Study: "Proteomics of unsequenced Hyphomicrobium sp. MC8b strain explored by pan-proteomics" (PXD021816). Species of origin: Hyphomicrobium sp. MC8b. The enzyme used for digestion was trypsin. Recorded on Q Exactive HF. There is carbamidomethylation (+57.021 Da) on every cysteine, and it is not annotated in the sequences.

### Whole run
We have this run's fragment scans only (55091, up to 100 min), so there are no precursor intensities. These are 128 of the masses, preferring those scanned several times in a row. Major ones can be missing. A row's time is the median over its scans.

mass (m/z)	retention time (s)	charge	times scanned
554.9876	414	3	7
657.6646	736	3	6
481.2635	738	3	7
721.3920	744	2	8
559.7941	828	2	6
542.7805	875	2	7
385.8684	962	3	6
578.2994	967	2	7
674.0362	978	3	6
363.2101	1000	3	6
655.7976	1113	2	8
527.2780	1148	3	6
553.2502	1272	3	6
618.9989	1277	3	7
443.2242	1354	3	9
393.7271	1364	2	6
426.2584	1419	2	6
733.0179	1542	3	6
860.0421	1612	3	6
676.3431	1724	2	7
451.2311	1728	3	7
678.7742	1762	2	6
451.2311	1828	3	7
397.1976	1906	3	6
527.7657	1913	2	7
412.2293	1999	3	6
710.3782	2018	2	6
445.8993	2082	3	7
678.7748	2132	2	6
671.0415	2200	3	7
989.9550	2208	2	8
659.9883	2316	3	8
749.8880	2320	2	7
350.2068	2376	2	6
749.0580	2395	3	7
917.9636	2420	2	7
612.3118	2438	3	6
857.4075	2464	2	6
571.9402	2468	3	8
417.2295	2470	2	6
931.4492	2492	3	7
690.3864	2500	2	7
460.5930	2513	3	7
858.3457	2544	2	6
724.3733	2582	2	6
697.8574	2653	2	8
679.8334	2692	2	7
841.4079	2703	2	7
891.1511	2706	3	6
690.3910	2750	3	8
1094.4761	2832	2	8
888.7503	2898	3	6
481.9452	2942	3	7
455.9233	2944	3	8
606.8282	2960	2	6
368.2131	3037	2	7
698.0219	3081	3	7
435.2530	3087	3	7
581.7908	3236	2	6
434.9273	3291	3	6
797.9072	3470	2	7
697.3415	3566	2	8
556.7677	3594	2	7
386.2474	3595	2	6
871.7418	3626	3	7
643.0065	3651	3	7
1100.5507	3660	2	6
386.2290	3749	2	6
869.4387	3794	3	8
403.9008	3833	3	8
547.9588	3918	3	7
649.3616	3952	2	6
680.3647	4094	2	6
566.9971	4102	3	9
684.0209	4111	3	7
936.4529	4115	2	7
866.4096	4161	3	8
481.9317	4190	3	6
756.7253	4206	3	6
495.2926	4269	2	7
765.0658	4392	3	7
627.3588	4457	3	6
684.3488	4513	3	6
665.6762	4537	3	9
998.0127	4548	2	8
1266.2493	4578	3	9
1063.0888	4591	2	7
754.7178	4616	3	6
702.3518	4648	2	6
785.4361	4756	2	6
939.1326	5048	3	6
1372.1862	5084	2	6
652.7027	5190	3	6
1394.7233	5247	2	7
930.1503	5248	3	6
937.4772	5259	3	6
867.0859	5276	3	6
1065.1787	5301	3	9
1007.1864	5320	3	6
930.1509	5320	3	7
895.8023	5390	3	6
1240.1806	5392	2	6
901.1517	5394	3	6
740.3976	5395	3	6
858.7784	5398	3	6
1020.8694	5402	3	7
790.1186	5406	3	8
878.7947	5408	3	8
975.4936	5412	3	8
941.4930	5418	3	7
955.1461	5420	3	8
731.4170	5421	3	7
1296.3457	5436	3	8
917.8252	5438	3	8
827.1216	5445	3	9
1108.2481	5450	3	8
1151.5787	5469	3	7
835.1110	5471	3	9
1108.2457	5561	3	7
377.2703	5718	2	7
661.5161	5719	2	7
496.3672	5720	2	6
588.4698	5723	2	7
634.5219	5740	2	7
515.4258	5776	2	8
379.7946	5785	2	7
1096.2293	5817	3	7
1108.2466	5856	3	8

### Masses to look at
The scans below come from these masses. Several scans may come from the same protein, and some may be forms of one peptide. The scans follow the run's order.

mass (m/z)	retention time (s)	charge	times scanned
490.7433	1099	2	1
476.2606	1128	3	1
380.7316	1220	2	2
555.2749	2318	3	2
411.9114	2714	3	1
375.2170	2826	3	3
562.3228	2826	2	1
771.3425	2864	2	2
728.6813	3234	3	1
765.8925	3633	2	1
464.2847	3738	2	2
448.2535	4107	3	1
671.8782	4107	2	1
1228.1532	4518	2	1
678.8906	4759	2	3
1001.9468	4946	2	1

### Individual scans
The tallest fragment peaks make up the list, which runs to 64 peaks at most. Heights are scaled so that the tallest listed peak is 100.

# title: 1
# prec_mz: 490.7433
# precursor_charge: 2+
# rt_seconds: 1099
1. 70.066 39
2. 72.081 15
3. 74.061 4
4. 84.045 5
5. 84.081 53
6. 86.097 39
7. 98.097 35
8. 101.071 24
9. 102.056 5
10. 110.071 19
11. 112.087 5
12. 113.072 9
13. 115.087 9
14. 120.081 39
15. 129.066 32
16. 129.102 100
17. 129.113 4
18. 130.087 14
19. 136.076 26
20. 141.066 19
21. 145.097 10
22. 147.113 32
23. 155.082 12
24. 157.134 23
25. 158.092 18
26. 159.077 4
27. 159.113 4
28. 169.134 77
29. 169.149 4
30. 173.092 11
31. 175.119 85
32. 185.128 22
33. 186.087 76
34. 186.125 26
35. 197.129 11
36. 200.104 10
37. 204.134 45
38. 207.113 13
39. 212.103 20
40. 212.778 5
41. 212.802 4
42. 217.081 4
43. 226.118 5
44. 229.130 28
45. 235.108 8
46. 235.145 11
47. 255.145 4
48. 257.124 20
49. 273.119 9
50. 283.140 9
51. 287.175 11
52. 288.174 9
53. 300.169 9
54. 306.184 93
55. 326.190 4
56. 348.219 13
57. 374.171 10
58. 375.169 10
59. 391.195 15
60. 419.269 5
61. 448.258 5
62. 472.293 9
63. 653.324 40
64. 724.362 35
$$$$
Putative peptide: AGGAAYVTDR, 99%
Protein: Amino acid transporter (SAMN04488557_0873, A0A1I7MZQ6, Hyphomicrobium facile)
Explained peaks:
175.12,y1
186.09,b3
653.32,y5
724.36,y6
129.07,b2
229.13,a4
136.08,imm(Y)
101.07,a2
257.12,b4
158.09,a3
391.20,y3
72.08,imm(V)
200.10,internal GAA
374.17,y3-NH3
273.12,y2-NH3
112.09,imm(R-NH3)
129.11,imm(R)
74.06,imm(T)

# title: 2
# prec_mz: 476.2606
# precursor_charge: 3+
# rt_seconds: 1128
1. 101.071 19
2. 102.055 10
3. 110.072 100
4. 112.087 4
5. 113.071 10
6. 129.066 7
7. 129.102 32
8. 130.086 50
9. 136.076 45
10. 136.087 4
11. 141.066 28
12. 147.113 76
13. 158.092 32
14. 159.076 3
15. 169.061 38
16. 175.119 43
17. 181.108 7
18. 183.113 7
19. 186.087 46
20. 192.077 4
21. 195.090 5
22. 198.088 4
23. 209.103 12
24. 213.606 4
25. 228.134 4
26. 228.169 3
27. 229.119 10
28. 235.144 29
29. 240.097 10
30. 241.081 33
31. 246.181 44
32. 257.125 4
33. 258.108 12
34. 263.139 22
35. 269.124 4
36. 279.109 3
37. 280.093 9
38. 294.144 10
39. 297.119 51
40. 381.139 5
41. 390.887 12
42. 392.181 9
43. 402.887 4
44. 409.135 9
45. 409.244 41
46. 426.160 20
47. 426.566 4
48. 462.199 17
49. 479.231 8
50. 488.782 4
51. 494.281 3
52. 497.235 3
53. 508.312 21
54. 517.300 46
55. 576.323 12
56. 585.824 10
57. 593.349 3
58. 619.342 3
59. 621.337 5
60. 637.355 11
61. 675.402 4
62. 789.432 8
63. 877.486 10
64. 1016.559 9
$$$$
Putative peptide: NAAHGGLNVVYRR, 99%
Protein: Ribosome hibernation promoting factor (hpf, A0A1I7MU95, Hyphomicrobium facile)
Explained peaks:
110.07,imm(H)
517.30,y9(2+)
186.09,b2
136.08,imm(Y)
175.12,y1
169.06,b2-NH3
158.09,a2
390.89,y10(3+)
576.32,y4-NH3
240.10,b3-NH3
585.82,y10(2+)
1016.56,y9-NH3
789.43,y6-NH3
621.34,y11(2+)
488.78,y8(2+)
228.13,internal GGL
112.09,imm(R-NH3)
257.13,b3
675.40,y5-NH3
593.35,y4
494.28,y3

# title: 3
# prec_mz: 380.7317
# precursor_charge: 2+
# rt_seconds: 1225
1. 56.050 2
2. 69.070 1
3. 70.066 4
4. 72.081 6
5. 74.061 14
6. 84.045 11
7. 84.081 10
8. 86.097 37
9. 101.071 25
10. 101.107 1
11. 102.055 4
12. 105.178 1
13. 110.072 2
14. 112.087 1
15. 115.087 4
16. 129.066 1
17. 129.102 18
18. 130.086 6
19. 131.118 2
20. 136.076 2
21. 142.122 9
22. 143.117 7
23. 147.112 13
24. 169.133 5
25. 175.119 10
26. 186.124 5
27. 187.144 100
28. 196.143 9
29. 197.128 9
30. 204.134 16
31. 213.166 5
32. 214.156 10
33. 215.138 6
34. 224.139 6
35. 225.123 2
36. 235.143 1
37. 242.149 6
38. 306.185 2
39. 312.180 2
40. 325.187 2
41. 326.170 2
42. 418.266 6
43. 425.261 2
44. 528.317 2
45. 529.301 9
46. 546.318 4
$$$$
Putative peptide: TLQITGK, 35% / TIQITGK, 35%
These differ only by I and L, which have the same mass.
Protein: Ribosome hibernation promoting factor (hpf, A0A1I7MU95, Hyphomicrobium facile), if the peptide is right
Explained peaks, assuming the first:
187.14,a2
86.10,imm(L/I)
101.07,imm(Q)
129.10,y1-H2O
204.13,y2
74.06,a1
147.11,y1
84.05,imm(Q-NH3)
84.08,imm(K-NH3)
214.16,internal LQ-CO
197.13,b2-H2O
529.30,y5-NH3
215.14,b2
418.27,y4
130.09,y1-NH3
242.15,internal LQ
186.12,y2-H2O
546.32,y5
325.19,b3-H2O
528.32,y5-H2O
326.17,b3-NH3
101.11,imm(K)

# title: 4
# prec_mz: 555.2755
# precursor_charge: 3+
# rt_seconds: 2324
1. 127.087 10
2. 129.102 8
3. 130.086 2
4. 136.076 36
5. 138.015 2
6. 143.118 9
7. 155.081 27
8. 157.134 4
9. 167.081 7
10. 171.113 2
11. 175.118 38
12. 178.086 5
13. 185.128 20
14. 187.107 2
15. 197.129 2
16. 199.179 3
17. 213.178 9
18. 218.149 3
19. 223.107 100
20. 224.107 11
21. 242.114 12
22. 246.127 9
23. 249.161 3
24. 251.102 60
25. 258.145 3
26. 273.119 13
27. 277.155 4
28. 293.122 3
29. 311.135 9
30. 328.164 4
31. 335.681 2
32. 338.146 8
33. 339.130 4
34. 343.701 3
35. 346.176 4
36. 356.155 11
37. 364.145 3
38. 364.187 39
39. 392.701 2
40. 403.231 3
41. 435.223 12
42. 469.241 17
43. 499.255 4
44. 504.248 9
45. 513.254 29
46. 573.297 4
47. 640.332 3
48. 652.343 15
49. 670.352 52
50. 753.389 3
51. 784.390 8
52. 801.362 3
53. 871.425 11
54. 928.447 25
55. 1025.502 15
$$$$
Putative peptide: no confident match

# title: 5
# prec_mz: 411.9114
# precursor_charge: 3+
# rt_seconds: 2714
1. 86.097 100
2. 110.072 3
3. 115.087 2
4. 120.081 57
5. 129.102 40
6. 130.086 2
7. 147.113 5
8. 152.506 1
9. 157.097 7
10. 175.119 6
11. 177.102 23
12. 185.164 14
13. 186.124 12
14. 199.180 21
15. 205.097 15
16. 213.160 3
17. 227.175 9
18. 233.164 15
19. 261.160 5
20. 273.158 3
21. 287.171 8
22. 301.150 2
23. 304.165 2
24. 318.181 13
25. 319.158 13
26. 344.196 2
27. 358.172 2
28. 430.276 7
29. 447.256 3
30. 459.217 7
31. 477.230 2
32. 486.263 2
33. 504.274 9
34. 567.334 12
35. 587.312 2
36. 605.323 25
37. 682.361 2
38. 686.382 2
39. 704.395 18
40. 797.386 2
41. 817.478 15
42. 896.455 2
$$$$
Putative peptide: VGFILVTGKGDK, 99%
Protein: Response regulator receiver protein (HYPDE_38498, N0B6X4, Hyphomicrobium denitrificans)
Explained peaks:
86.10,imm(L/I)
120.08,imm(F)
129.10,a2
605.32,y6
177.10,internal GF-CO
704.40,y7
817.48,y8
233.16,internal FI-CO
205.10,internal GF
185.16,internal LV-CO
318.18,internal GFI
319.16,y3
186.12,internal GK
504.27,y5
287.17,internal TGK
157.10,b2
261.16,internal FI
147.11,y1
213.16,internal LV
447.26,y4
358.17,internal GKGD
587.31,y6-H2O
301.15,y3-H2O
304.17,b3
686.38,y7-H2O
344.20,internal TGKG
130.09,y1-NH3
486.26,y5-H2O
Probably mixed in: ILIVDDHGVVR [z=3] - y1 175.12, b2 227.18, y4 430.28, y5 567.33, y6 682.36, y7 797.39, y8 896.46

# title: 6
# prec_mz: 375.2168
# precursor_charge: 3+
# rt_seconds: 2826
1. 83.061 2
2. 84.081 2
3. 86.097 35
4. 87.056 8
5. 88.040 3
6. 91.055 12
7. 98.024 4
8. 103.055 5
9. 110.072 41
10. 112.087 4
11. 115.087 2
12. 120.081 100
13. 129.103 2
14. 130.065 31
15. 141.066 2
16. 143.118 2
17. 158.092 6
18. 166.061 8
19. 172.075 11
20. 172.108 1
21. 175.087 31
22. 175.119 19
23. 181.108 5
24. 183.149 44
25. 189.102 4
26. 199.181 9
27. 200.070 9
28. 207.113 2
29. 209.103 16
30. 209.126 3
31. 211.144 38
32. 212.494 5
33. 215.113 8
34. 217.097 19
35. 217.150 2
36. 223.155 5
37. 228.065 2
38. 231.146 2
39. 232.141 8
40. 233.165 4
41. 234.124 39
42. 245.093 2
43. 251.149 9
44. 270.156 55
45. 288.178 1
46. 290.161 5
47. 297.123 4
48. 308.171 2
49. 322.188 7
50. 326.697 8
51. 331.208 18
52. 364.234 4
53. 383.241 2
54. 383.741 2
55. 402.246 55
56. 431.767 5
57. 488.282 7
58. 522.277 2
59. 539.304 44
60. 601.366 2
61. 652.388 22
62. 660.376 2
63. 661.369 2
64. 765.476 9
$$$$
Putative peptide: NFPLIHAVGR, 99%
Protein: Leucyl aminopeptidase (SAMN04488557_0459, A0A1I7MVG0, Hyphomicrobium facile)
Explained peaks:
120.08,imm(F)
270.16,y5(2+)
402.25,y4
183.15,internal PL-CO
539.30,y5
110.07,imm(H)
234.12,a2
211.14,internal PL
86.10,imm(L/I)
652.39,y6
175.12,y1
331.21,y3
209.10,internal HA
765.48,y7
251.15,internal IH
232.14,y2
87.06,a1
326.70,y6(2+)
215.11,y2-NH3
322.19,internal IHA
158.09,y1-NH3
431.77,y8(2+)
181.11,internal HA-CO
223.16,internal IH-CO
112.09,imm(R-NH3)
364.23,internal LIH
245.09,b2-NH3
308.17,internal HAV
383.24,y7(2+)
522.28,y5-NH3
288.18,y8(3+)

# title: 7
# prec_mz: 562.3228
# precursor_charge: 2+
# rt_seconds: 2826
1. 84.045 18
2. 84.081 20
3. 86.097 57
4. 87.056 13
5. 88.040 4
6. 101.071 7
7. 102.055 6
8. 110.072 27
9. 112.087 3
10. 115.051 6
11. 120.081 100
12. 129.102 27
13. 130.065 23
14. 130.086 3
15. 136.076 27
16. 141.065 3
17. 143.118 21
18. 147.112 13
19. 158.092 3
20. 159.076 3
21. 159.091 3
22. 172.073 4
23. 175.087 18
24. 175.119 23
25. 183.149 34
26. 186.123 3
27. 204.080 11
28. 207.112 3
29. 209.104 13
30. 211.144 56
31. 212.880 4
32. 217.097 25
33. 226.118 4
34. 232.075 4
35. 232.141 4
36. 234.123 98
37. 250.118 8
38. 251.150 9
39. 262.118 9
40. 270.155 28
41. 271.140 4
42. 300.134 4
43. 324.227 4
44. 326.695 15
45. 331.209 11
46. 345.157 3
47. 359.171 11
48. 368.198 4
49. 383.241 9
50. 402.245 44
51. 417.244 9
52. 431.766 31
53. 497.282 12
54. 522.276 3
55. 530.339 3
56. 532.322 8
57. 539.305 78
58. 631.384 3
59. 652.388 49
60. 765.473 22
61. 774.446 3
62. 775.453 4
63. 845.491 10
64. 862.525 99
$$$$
The same neutral mass as scan 6, in a different charge state and at about the same time. Recurring here: scan 6's y4, y5, y5(2+), y6, y6(2+), y7, y7(2+) and y8(2+).
Putative peptide: NFPLIHAVGR, 99%
Protein: Leucyl aminopeptidase (SAMN04488557_0459, A0A1I7MVG0, Hyphomicrobium facile)
Explained peaks:
120.08,imm(F)
862.53,y8
234.12,a2
539.31,y5
86.10,imm(L/I)
211.14,internal PL
652.39,y6
402.25,y4
183.15,internal PL-CO
431.77,y8(2+)
270.16,y5(2+)
110.07,imm(H)
175.12,y1
765.47,y7
326.70,y6(2+)
209.10,internal HA
87.06,a1
359.17,b3
331.21,y3
845.49,y8-NH3
383.24,y7(2+)
251.15,internal IH
262.12,b2
532.32,internal PLIHA
232.14,y2
324.23,internal PLI
522.28,y5-NH3
112.09,imm(R-NH3)
158.09,y1-NH3

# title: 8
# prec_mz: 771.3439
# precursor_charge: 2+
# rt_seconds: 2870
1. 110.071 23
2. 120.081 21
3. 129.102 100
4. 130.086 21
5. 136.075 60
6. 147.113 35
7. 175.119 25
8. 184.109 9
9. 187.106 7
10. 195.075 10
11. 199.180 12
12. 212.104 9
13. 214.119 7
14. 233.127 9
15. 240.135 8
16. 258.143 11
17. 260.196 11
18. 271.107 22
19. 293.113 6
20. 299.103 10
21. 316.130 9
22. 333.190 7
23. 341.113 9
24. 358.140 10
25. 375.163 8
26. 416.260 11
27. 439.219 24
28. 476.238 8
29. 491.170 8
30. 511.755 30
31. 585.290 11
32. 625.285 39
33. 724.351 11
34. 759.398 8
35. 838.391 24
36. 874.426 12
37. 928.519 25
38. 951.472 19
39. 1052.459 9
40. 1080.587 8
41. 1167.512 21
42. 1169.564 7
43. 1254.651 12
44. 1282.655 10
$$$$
Putative peptide: NPYDDVNVGEYEK, 99%
Explained peaks:
129.10,y1-H2O
136.08,imm(Y)
625.29,y5
147.11,y1
439.22,y3
838.39,y7
1167.51,y10
130.09,y1-NH3
724.35,y6
258.14,y2-H2O
358.14,b3-NH3
195.08,b2-NH3
184.11,a2
212.10,b2
375.16,b3

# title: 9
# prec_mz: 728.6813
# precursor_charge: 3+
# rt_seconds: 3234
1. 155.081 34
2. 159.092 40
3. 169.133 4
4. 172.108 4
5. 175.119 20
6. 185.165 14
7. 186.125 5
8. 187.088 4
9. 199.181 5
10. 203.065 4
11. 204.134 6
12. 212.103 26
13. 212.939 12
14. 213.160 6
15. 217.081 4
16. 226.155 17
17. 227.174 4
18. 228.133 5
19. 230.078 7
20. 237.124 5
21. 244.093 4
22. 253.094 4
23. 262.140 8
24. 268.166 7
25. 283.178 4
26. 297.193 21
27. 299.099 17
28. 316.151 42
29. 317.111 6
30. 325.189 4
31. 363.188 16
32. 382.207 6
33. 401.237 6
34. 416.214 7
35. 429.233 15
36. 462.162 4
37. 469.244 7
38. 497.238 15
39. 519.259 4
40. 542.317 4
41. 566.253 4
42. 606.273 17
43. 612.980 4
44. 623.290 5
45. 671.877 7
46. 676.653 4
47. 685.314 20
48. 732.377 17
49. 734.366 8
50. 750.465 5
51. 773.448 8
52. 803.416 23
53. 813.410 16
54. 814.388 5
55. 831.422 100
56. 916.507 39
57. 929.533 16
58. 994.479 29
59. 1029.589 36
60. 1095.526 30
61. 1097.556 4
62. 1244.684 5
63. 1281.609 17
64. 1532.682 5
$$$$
Putative peptide: VGPGLNDSYWTYPKNT(fo)TDK, 35%
Explained peaks:
831.42,y7
159.09,imm(W)
1095.53,y9
994.48,y8
212.10,internal GPG
685.31,internal PKNT(fo)TD
299.10,internal NDS-H2O
226.16,a3
1281.61,y10
606.27,y5
813.41,y7-H2O
363.19,y3
497.24,internal PGLND
734.37,y6
262.14,y2
416.21,y7(2+)
469.24,internal PKNT(fo)
268.17,internal PGL
382.21,internal PGLN
317.11,internal NDS
814.39,y7-NH3
325.19,internal GPGL
676.65,y17(3+)

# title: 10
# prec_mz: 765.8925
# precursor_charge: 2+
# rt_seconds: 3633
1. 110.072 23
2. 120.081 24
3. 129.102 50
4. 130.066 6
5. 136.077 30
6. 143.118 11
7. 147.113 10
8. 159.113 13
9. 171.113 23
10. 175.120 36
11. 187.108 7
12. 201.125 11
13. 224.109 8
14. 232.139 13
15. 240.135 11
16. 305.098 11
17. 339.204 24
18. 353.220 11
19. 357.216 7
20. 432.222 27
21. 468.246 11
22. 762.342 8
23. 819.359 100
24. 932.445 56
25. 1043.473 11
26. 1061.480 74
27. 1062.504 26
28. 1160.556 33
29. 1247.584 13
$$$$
Putative peptide: LGLSVEIGNTDAEGR, 99%
Protein: Leucyl aminopeptidase (SAMN04488557_0459, A0A1I7MVG0, Hyphomicrobium facile)
Explained peaks:
819.36,y8
1061.48,y10
932.45,y9
175.12,y1
1160.56,y11
432.22,y4
171.11,b2
232.14,y2
159.11,internal SV-CO
1247.58,y12
1043.47,y10-H2O
353.22,b4-H2O
201.13,internal LS
143.12,a2
762.34,y7
187.11,internal SV
357.22,internal GLSV

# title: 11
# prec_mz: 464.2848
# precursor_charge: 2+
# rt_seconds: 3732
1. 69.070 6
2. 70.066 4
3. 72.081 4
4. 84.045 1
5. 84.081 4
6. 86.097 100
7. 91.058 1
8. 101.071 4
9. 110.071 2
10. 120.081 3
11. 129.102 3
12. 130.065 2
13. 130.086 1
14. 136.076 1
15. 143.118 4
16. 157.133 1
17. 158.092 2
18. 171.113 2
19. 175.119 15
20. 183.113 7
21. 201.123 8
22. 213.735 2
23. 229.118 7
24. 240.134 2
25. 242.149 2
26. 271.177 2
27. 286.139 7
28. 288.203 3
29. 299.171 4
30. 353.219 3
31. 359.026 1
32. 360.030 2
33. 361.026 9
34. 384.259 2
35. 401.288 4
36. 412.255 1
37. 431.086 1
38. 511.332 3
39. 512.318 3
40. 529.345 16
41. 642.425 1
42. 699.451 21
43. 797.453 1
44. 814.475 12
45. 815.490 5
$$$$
Putative peptide: IDGIQLLR, 99%
Protein: Response regulator receiver protein (HYPDE_38498, N0B6X4, Hyphomicrobium denitrificans)
Explained peaks:
86.10,imm(L/I)
699.45,y6
529.35,y4
175.12,y1
814.48,y7
201.12,a2
286.14,b3
229.12,b2
143.12,internal GI-CO
401.29,y3
299.17,internal GIQ
101.07,imm(Q)
512.32,y4-NH3
288.20,y2
511.33,y4-H2O
384.26,y3-NH3
271.18,y2-NH3
158.09,y1-NH3
171.11,internal GI
242.15,internal IQ
84.05,imm(Q-NH3)
412.26,internal GIQL
642.43,y5
797.45,y7-NH3

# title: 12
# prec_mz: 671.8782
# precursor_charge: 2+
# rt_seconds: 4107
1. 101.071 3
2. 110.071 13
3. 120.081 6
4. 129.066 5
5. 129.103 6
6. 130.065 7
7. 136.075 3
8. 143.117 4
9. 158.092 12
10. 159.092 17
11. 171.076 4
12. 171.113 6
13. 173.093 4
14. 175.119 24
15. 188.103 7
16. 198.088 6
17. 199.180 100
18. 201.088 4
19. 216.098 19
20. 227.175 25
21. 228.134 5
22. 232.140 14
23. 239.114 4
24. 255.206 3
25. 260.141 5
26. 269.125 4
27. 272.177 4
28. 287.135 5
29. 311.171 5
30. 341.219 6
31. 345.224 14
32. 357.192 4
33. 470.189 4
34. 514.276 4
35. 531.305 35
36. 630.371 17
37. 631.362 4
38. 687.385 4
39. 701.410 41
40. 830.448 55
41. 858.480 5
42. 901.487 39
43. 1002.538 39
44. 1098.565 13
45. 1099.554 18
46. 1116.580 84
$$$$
Putative peptide: IINTAEAVWLGR, 99%
Protein: Leucyl aminopeptidase (SAMN04488557_0459, A0A1I7MVG0, Hyphomicrobium facile)
Explained peaks:
199.18,a2
1116.58,y10
830.45,y7
701.41,y6
901.49,y8
1002.54,y9
531.31,y4
227.18,b2
175.12,y1
216.10,internal NT
1099.55,y10-NH3
159.09,imm(W)
630.37,y5
345.22,y3
232.14,y2
1098.57,y10-H2O
158.09,y1-NH3
188.10,internal NT-CO
171.11,internal AV
198.09,internal NT-H2O
341.22,b3
228.13,internal IN
287.14,internal NTA
143.12,internal AV-CO
514.28,y4-NH3
173.09,internal TA
201.09,internal AE
357.19,internal AVW
269.13,internal NTA-H2O

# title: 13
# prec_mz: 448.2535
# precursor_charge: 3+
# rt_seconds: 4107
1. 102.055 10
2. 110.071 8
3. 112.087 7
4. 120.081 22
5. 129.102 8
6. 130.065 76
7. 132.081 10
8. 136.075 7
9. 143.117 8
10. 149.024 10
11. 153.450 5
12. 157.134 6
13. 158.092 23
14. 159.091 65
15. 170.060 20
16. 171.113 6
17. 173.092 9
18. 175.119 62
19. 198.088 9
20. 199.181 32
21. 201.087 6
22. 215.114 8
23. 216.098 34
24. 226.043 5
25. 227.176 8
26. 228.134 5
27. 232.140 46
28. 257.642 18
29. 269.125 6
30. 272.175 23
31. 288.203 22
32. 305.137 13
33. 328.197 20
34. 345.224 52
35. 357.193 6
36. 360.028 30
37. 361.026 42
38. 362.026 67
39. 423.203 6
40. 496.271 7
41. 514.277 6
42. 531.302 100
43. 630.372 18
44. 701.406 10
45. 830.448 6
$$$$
The same neutral mass as scan 12, at another charge and at about the same time. The peaks in common include scan 12's b2, y1, y2, y3, y4, y5, y6 and y7.
Putative peptide: IINTAEAVWLGR, 99%
Protein: Leucyl aminopeptidase (SAMN04488557_0459, A0A1I7MVG0, Hyphomicrobium facile)
Explained peaks:
531.30,y4
159.09,imm(W)
175.12,y1
345.22,y3
232.14,y2
216.10,internal NT
199.18,a2
158.09,y1-NH3
328.20,y3-NH3
257.64,y4-NH3(2+)
630.37,y5
701.41,y6
102.06,imm(E)
198.09,internal NT-H2O
173.09,internal TA
215.11,y2-NH3
227.18,b2
143.12,internal AV-CO
496.27,b5-NH3
112.09,imm(R-NH3)
201.09,internal AE
171.11,internal AV
514.28,y4-NH3
830.45,y7
357.19,internal AVW
228.13,internal IN

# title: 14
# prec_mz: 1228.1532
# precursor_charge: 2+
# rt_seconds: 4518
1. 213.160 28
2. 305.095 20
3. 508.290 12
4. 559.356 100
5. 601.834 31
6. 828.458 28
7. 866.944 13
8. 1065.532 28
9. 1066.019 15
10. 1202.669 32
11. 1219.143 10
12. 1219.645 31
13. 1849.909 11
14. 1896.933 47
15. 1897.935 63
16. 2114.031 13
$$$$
Putative peptide: VLIPTAENSVGGDAFRPGDVLASR(me), 35%
Protein: Leucyl aminopeptidase (SAMN04488557_0459, A0A1I7MVG0, Hyphomicrobium facile), if the peptide is right
Explained peaks:
559.36,y5
1897.94,b19 isotope
1896.93,b19
1202.67,y11
1219.65,precursor-NH3(2+)
213.16,b2
1065.53,y21(2+)
828.46,y8
1219.14,precursor-H2O(2+)

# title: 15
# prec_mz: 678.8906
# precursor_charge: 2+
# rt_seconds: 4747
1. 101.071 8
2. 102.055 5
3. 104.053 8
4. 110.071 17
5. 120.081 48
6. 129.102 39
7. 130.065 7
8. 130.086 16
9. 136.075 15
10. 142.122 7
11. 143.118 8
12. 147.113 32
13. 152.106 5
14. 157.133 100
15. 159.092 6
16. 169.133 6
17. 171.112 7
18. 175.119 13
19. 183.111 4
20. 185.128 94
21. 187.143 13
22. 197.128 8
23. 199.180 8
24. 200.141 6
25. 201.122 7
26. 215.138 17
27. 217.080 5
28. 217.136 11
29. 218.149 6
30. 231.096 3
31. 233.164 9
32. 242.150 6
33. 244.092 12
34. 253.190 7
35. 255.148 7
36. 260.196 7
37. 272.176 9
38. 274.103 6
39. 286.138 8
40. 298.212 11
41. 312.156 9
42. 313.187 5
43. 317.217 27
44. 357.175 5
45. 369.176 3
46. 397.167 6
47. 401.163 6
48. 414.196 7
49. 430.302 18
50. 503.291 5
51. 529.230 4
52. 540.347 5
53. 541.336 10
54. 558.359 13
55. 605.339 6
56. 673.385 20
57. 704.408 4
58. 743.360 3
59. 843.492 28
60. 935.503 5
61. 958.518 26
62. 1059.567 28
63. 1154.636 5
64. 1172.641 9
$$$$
Putative peptide: ALLTDGLDQIGLK, 99%
Protein: Response regulator receiver protein (HYPDE_38498, N0B6X4, Hyphomicrobium denitrificans)
Explained peaks:
157.13,a2
185.13,b2
129.10,y1-H2O
147.11,y1
843.49,y8
1059.57,y10
317.22,y3
958.52,y9
673.39,y6
430.30,y4
215.14,internal LT
130.09,y1-NH3
558.36,y5
187.14,internal LT-CO
244.09,internal DQ
298.21,b3
541.34,y5-NH3
1172.64,y11
101.07,imm(Q)
197.13,internal LT-H2O
286.14,internal DGL
143.12,internal GL-CO
171.11,internal GL
414.20,internal GLDQ
260.20,y2
401.16,internal DGLD
274.10,internal TDG
242.15,internal QI
217.08,internal TD
1154.64,y11-H2O
357.18,internal LDQ

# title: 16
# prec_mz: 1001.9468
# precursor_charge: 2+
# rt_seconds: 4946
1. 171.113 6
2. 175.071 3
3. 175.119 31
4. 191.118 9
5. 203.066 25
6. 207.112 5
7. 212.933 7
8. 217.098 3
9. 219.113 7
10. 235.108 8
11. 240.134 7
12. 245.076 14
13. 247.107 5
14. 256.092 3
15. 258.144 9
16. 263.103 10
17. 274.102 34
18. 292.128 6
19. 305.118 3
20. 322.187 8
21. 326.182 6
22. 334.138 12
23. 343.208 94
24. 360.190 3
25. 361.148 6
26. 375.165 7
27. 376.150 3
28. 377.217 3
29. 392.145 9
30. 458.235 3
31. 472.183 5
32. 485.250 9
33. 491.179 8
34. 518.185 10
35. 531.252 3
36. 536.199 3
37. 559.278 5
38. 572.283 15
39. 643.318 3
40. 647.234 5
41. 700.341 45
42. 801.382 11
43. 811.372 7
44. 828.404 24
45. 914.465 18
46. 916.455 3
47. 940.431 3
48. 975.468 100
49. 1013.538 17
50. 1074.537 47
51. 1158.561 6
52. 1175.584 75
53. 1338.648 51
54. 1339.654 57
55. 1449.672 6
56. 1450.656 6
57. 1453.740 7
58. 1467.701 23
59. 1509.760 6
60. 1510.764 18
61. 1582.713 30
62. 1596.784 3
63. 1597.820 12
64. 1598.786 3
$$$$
Putative peptide: unidentified

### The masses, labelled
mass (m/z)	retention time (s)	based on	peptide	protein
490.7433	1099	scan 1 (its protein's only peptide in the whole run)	AGGAAYVTDR	Amino acid transporter (A0A1I7MZQ6) (rests on one peptide)
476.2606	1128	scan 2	NAAHGGLNVVYRR	hpf
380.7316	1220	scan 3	TLQITGK (only a guess)	hpf, if the peptide is right
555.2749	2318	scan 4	not assigned	-
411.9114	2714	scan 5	VGFILVTGKGDK	Response regulator receiver protein (N0B6X4)
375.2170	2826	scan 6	NFPLIHAVGR	Leucyl aminopeptidase (A0A1I7MVG0)
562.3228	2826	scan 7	NFPLIHAVGR	Leucyl aminopeptidase (A0A1I7MVG0)
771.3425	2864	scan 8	NPYDDVNVGEYEK	-
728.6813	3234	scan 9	VGPGLNDSYWTYPKNT(fo)TDK (only a guess)	-
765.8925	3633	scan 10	LGLSVEIGNTDAEGR	Leucyl aminopeptidase (A0A1I7MVG0)
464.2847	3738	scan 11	IDGIQLLR	Response regulator receiver protein (N0B6X4)
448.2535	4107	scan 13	IINTAEAVWLGR	Leucyl aminopeptidase (A0A1I7MVG0)
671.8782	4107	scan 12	IINTAEAVWLGR	Leucyl aminopeptidase (A0A1I7MVG0)
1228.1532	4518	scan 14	VLIPTAENSVGGDAFRPGDVLASR(me) (only a guess)	Leucyl aminopeptidase (A0A1I7MVG0), if the peptide is right
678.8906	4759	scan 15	ALLTDGLDQIGLK	Response regulator receiver protein (N0B6X4)
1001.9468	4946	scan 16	not assigned	-

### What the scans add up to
- Scans 5, 11 and 15: 3 peptides of Response regulator receiver protein (HYPDE_38498, N0B6X4, Hyphomicrobium denitrificans). These scans cover residues 17-29, 61-68 and 79-90 of its 126 residues.
- Scans 6, 7, 10, 12 and 13: 3 peptides of Leucyl aminopeptidase (SAMN04488557_0459, A0A1I7MVG0, Hyphomicrobium facile). These scans cover residues 152-163, 205-214 and 312-326 of its 473 residues. Scan 14 may belong here too.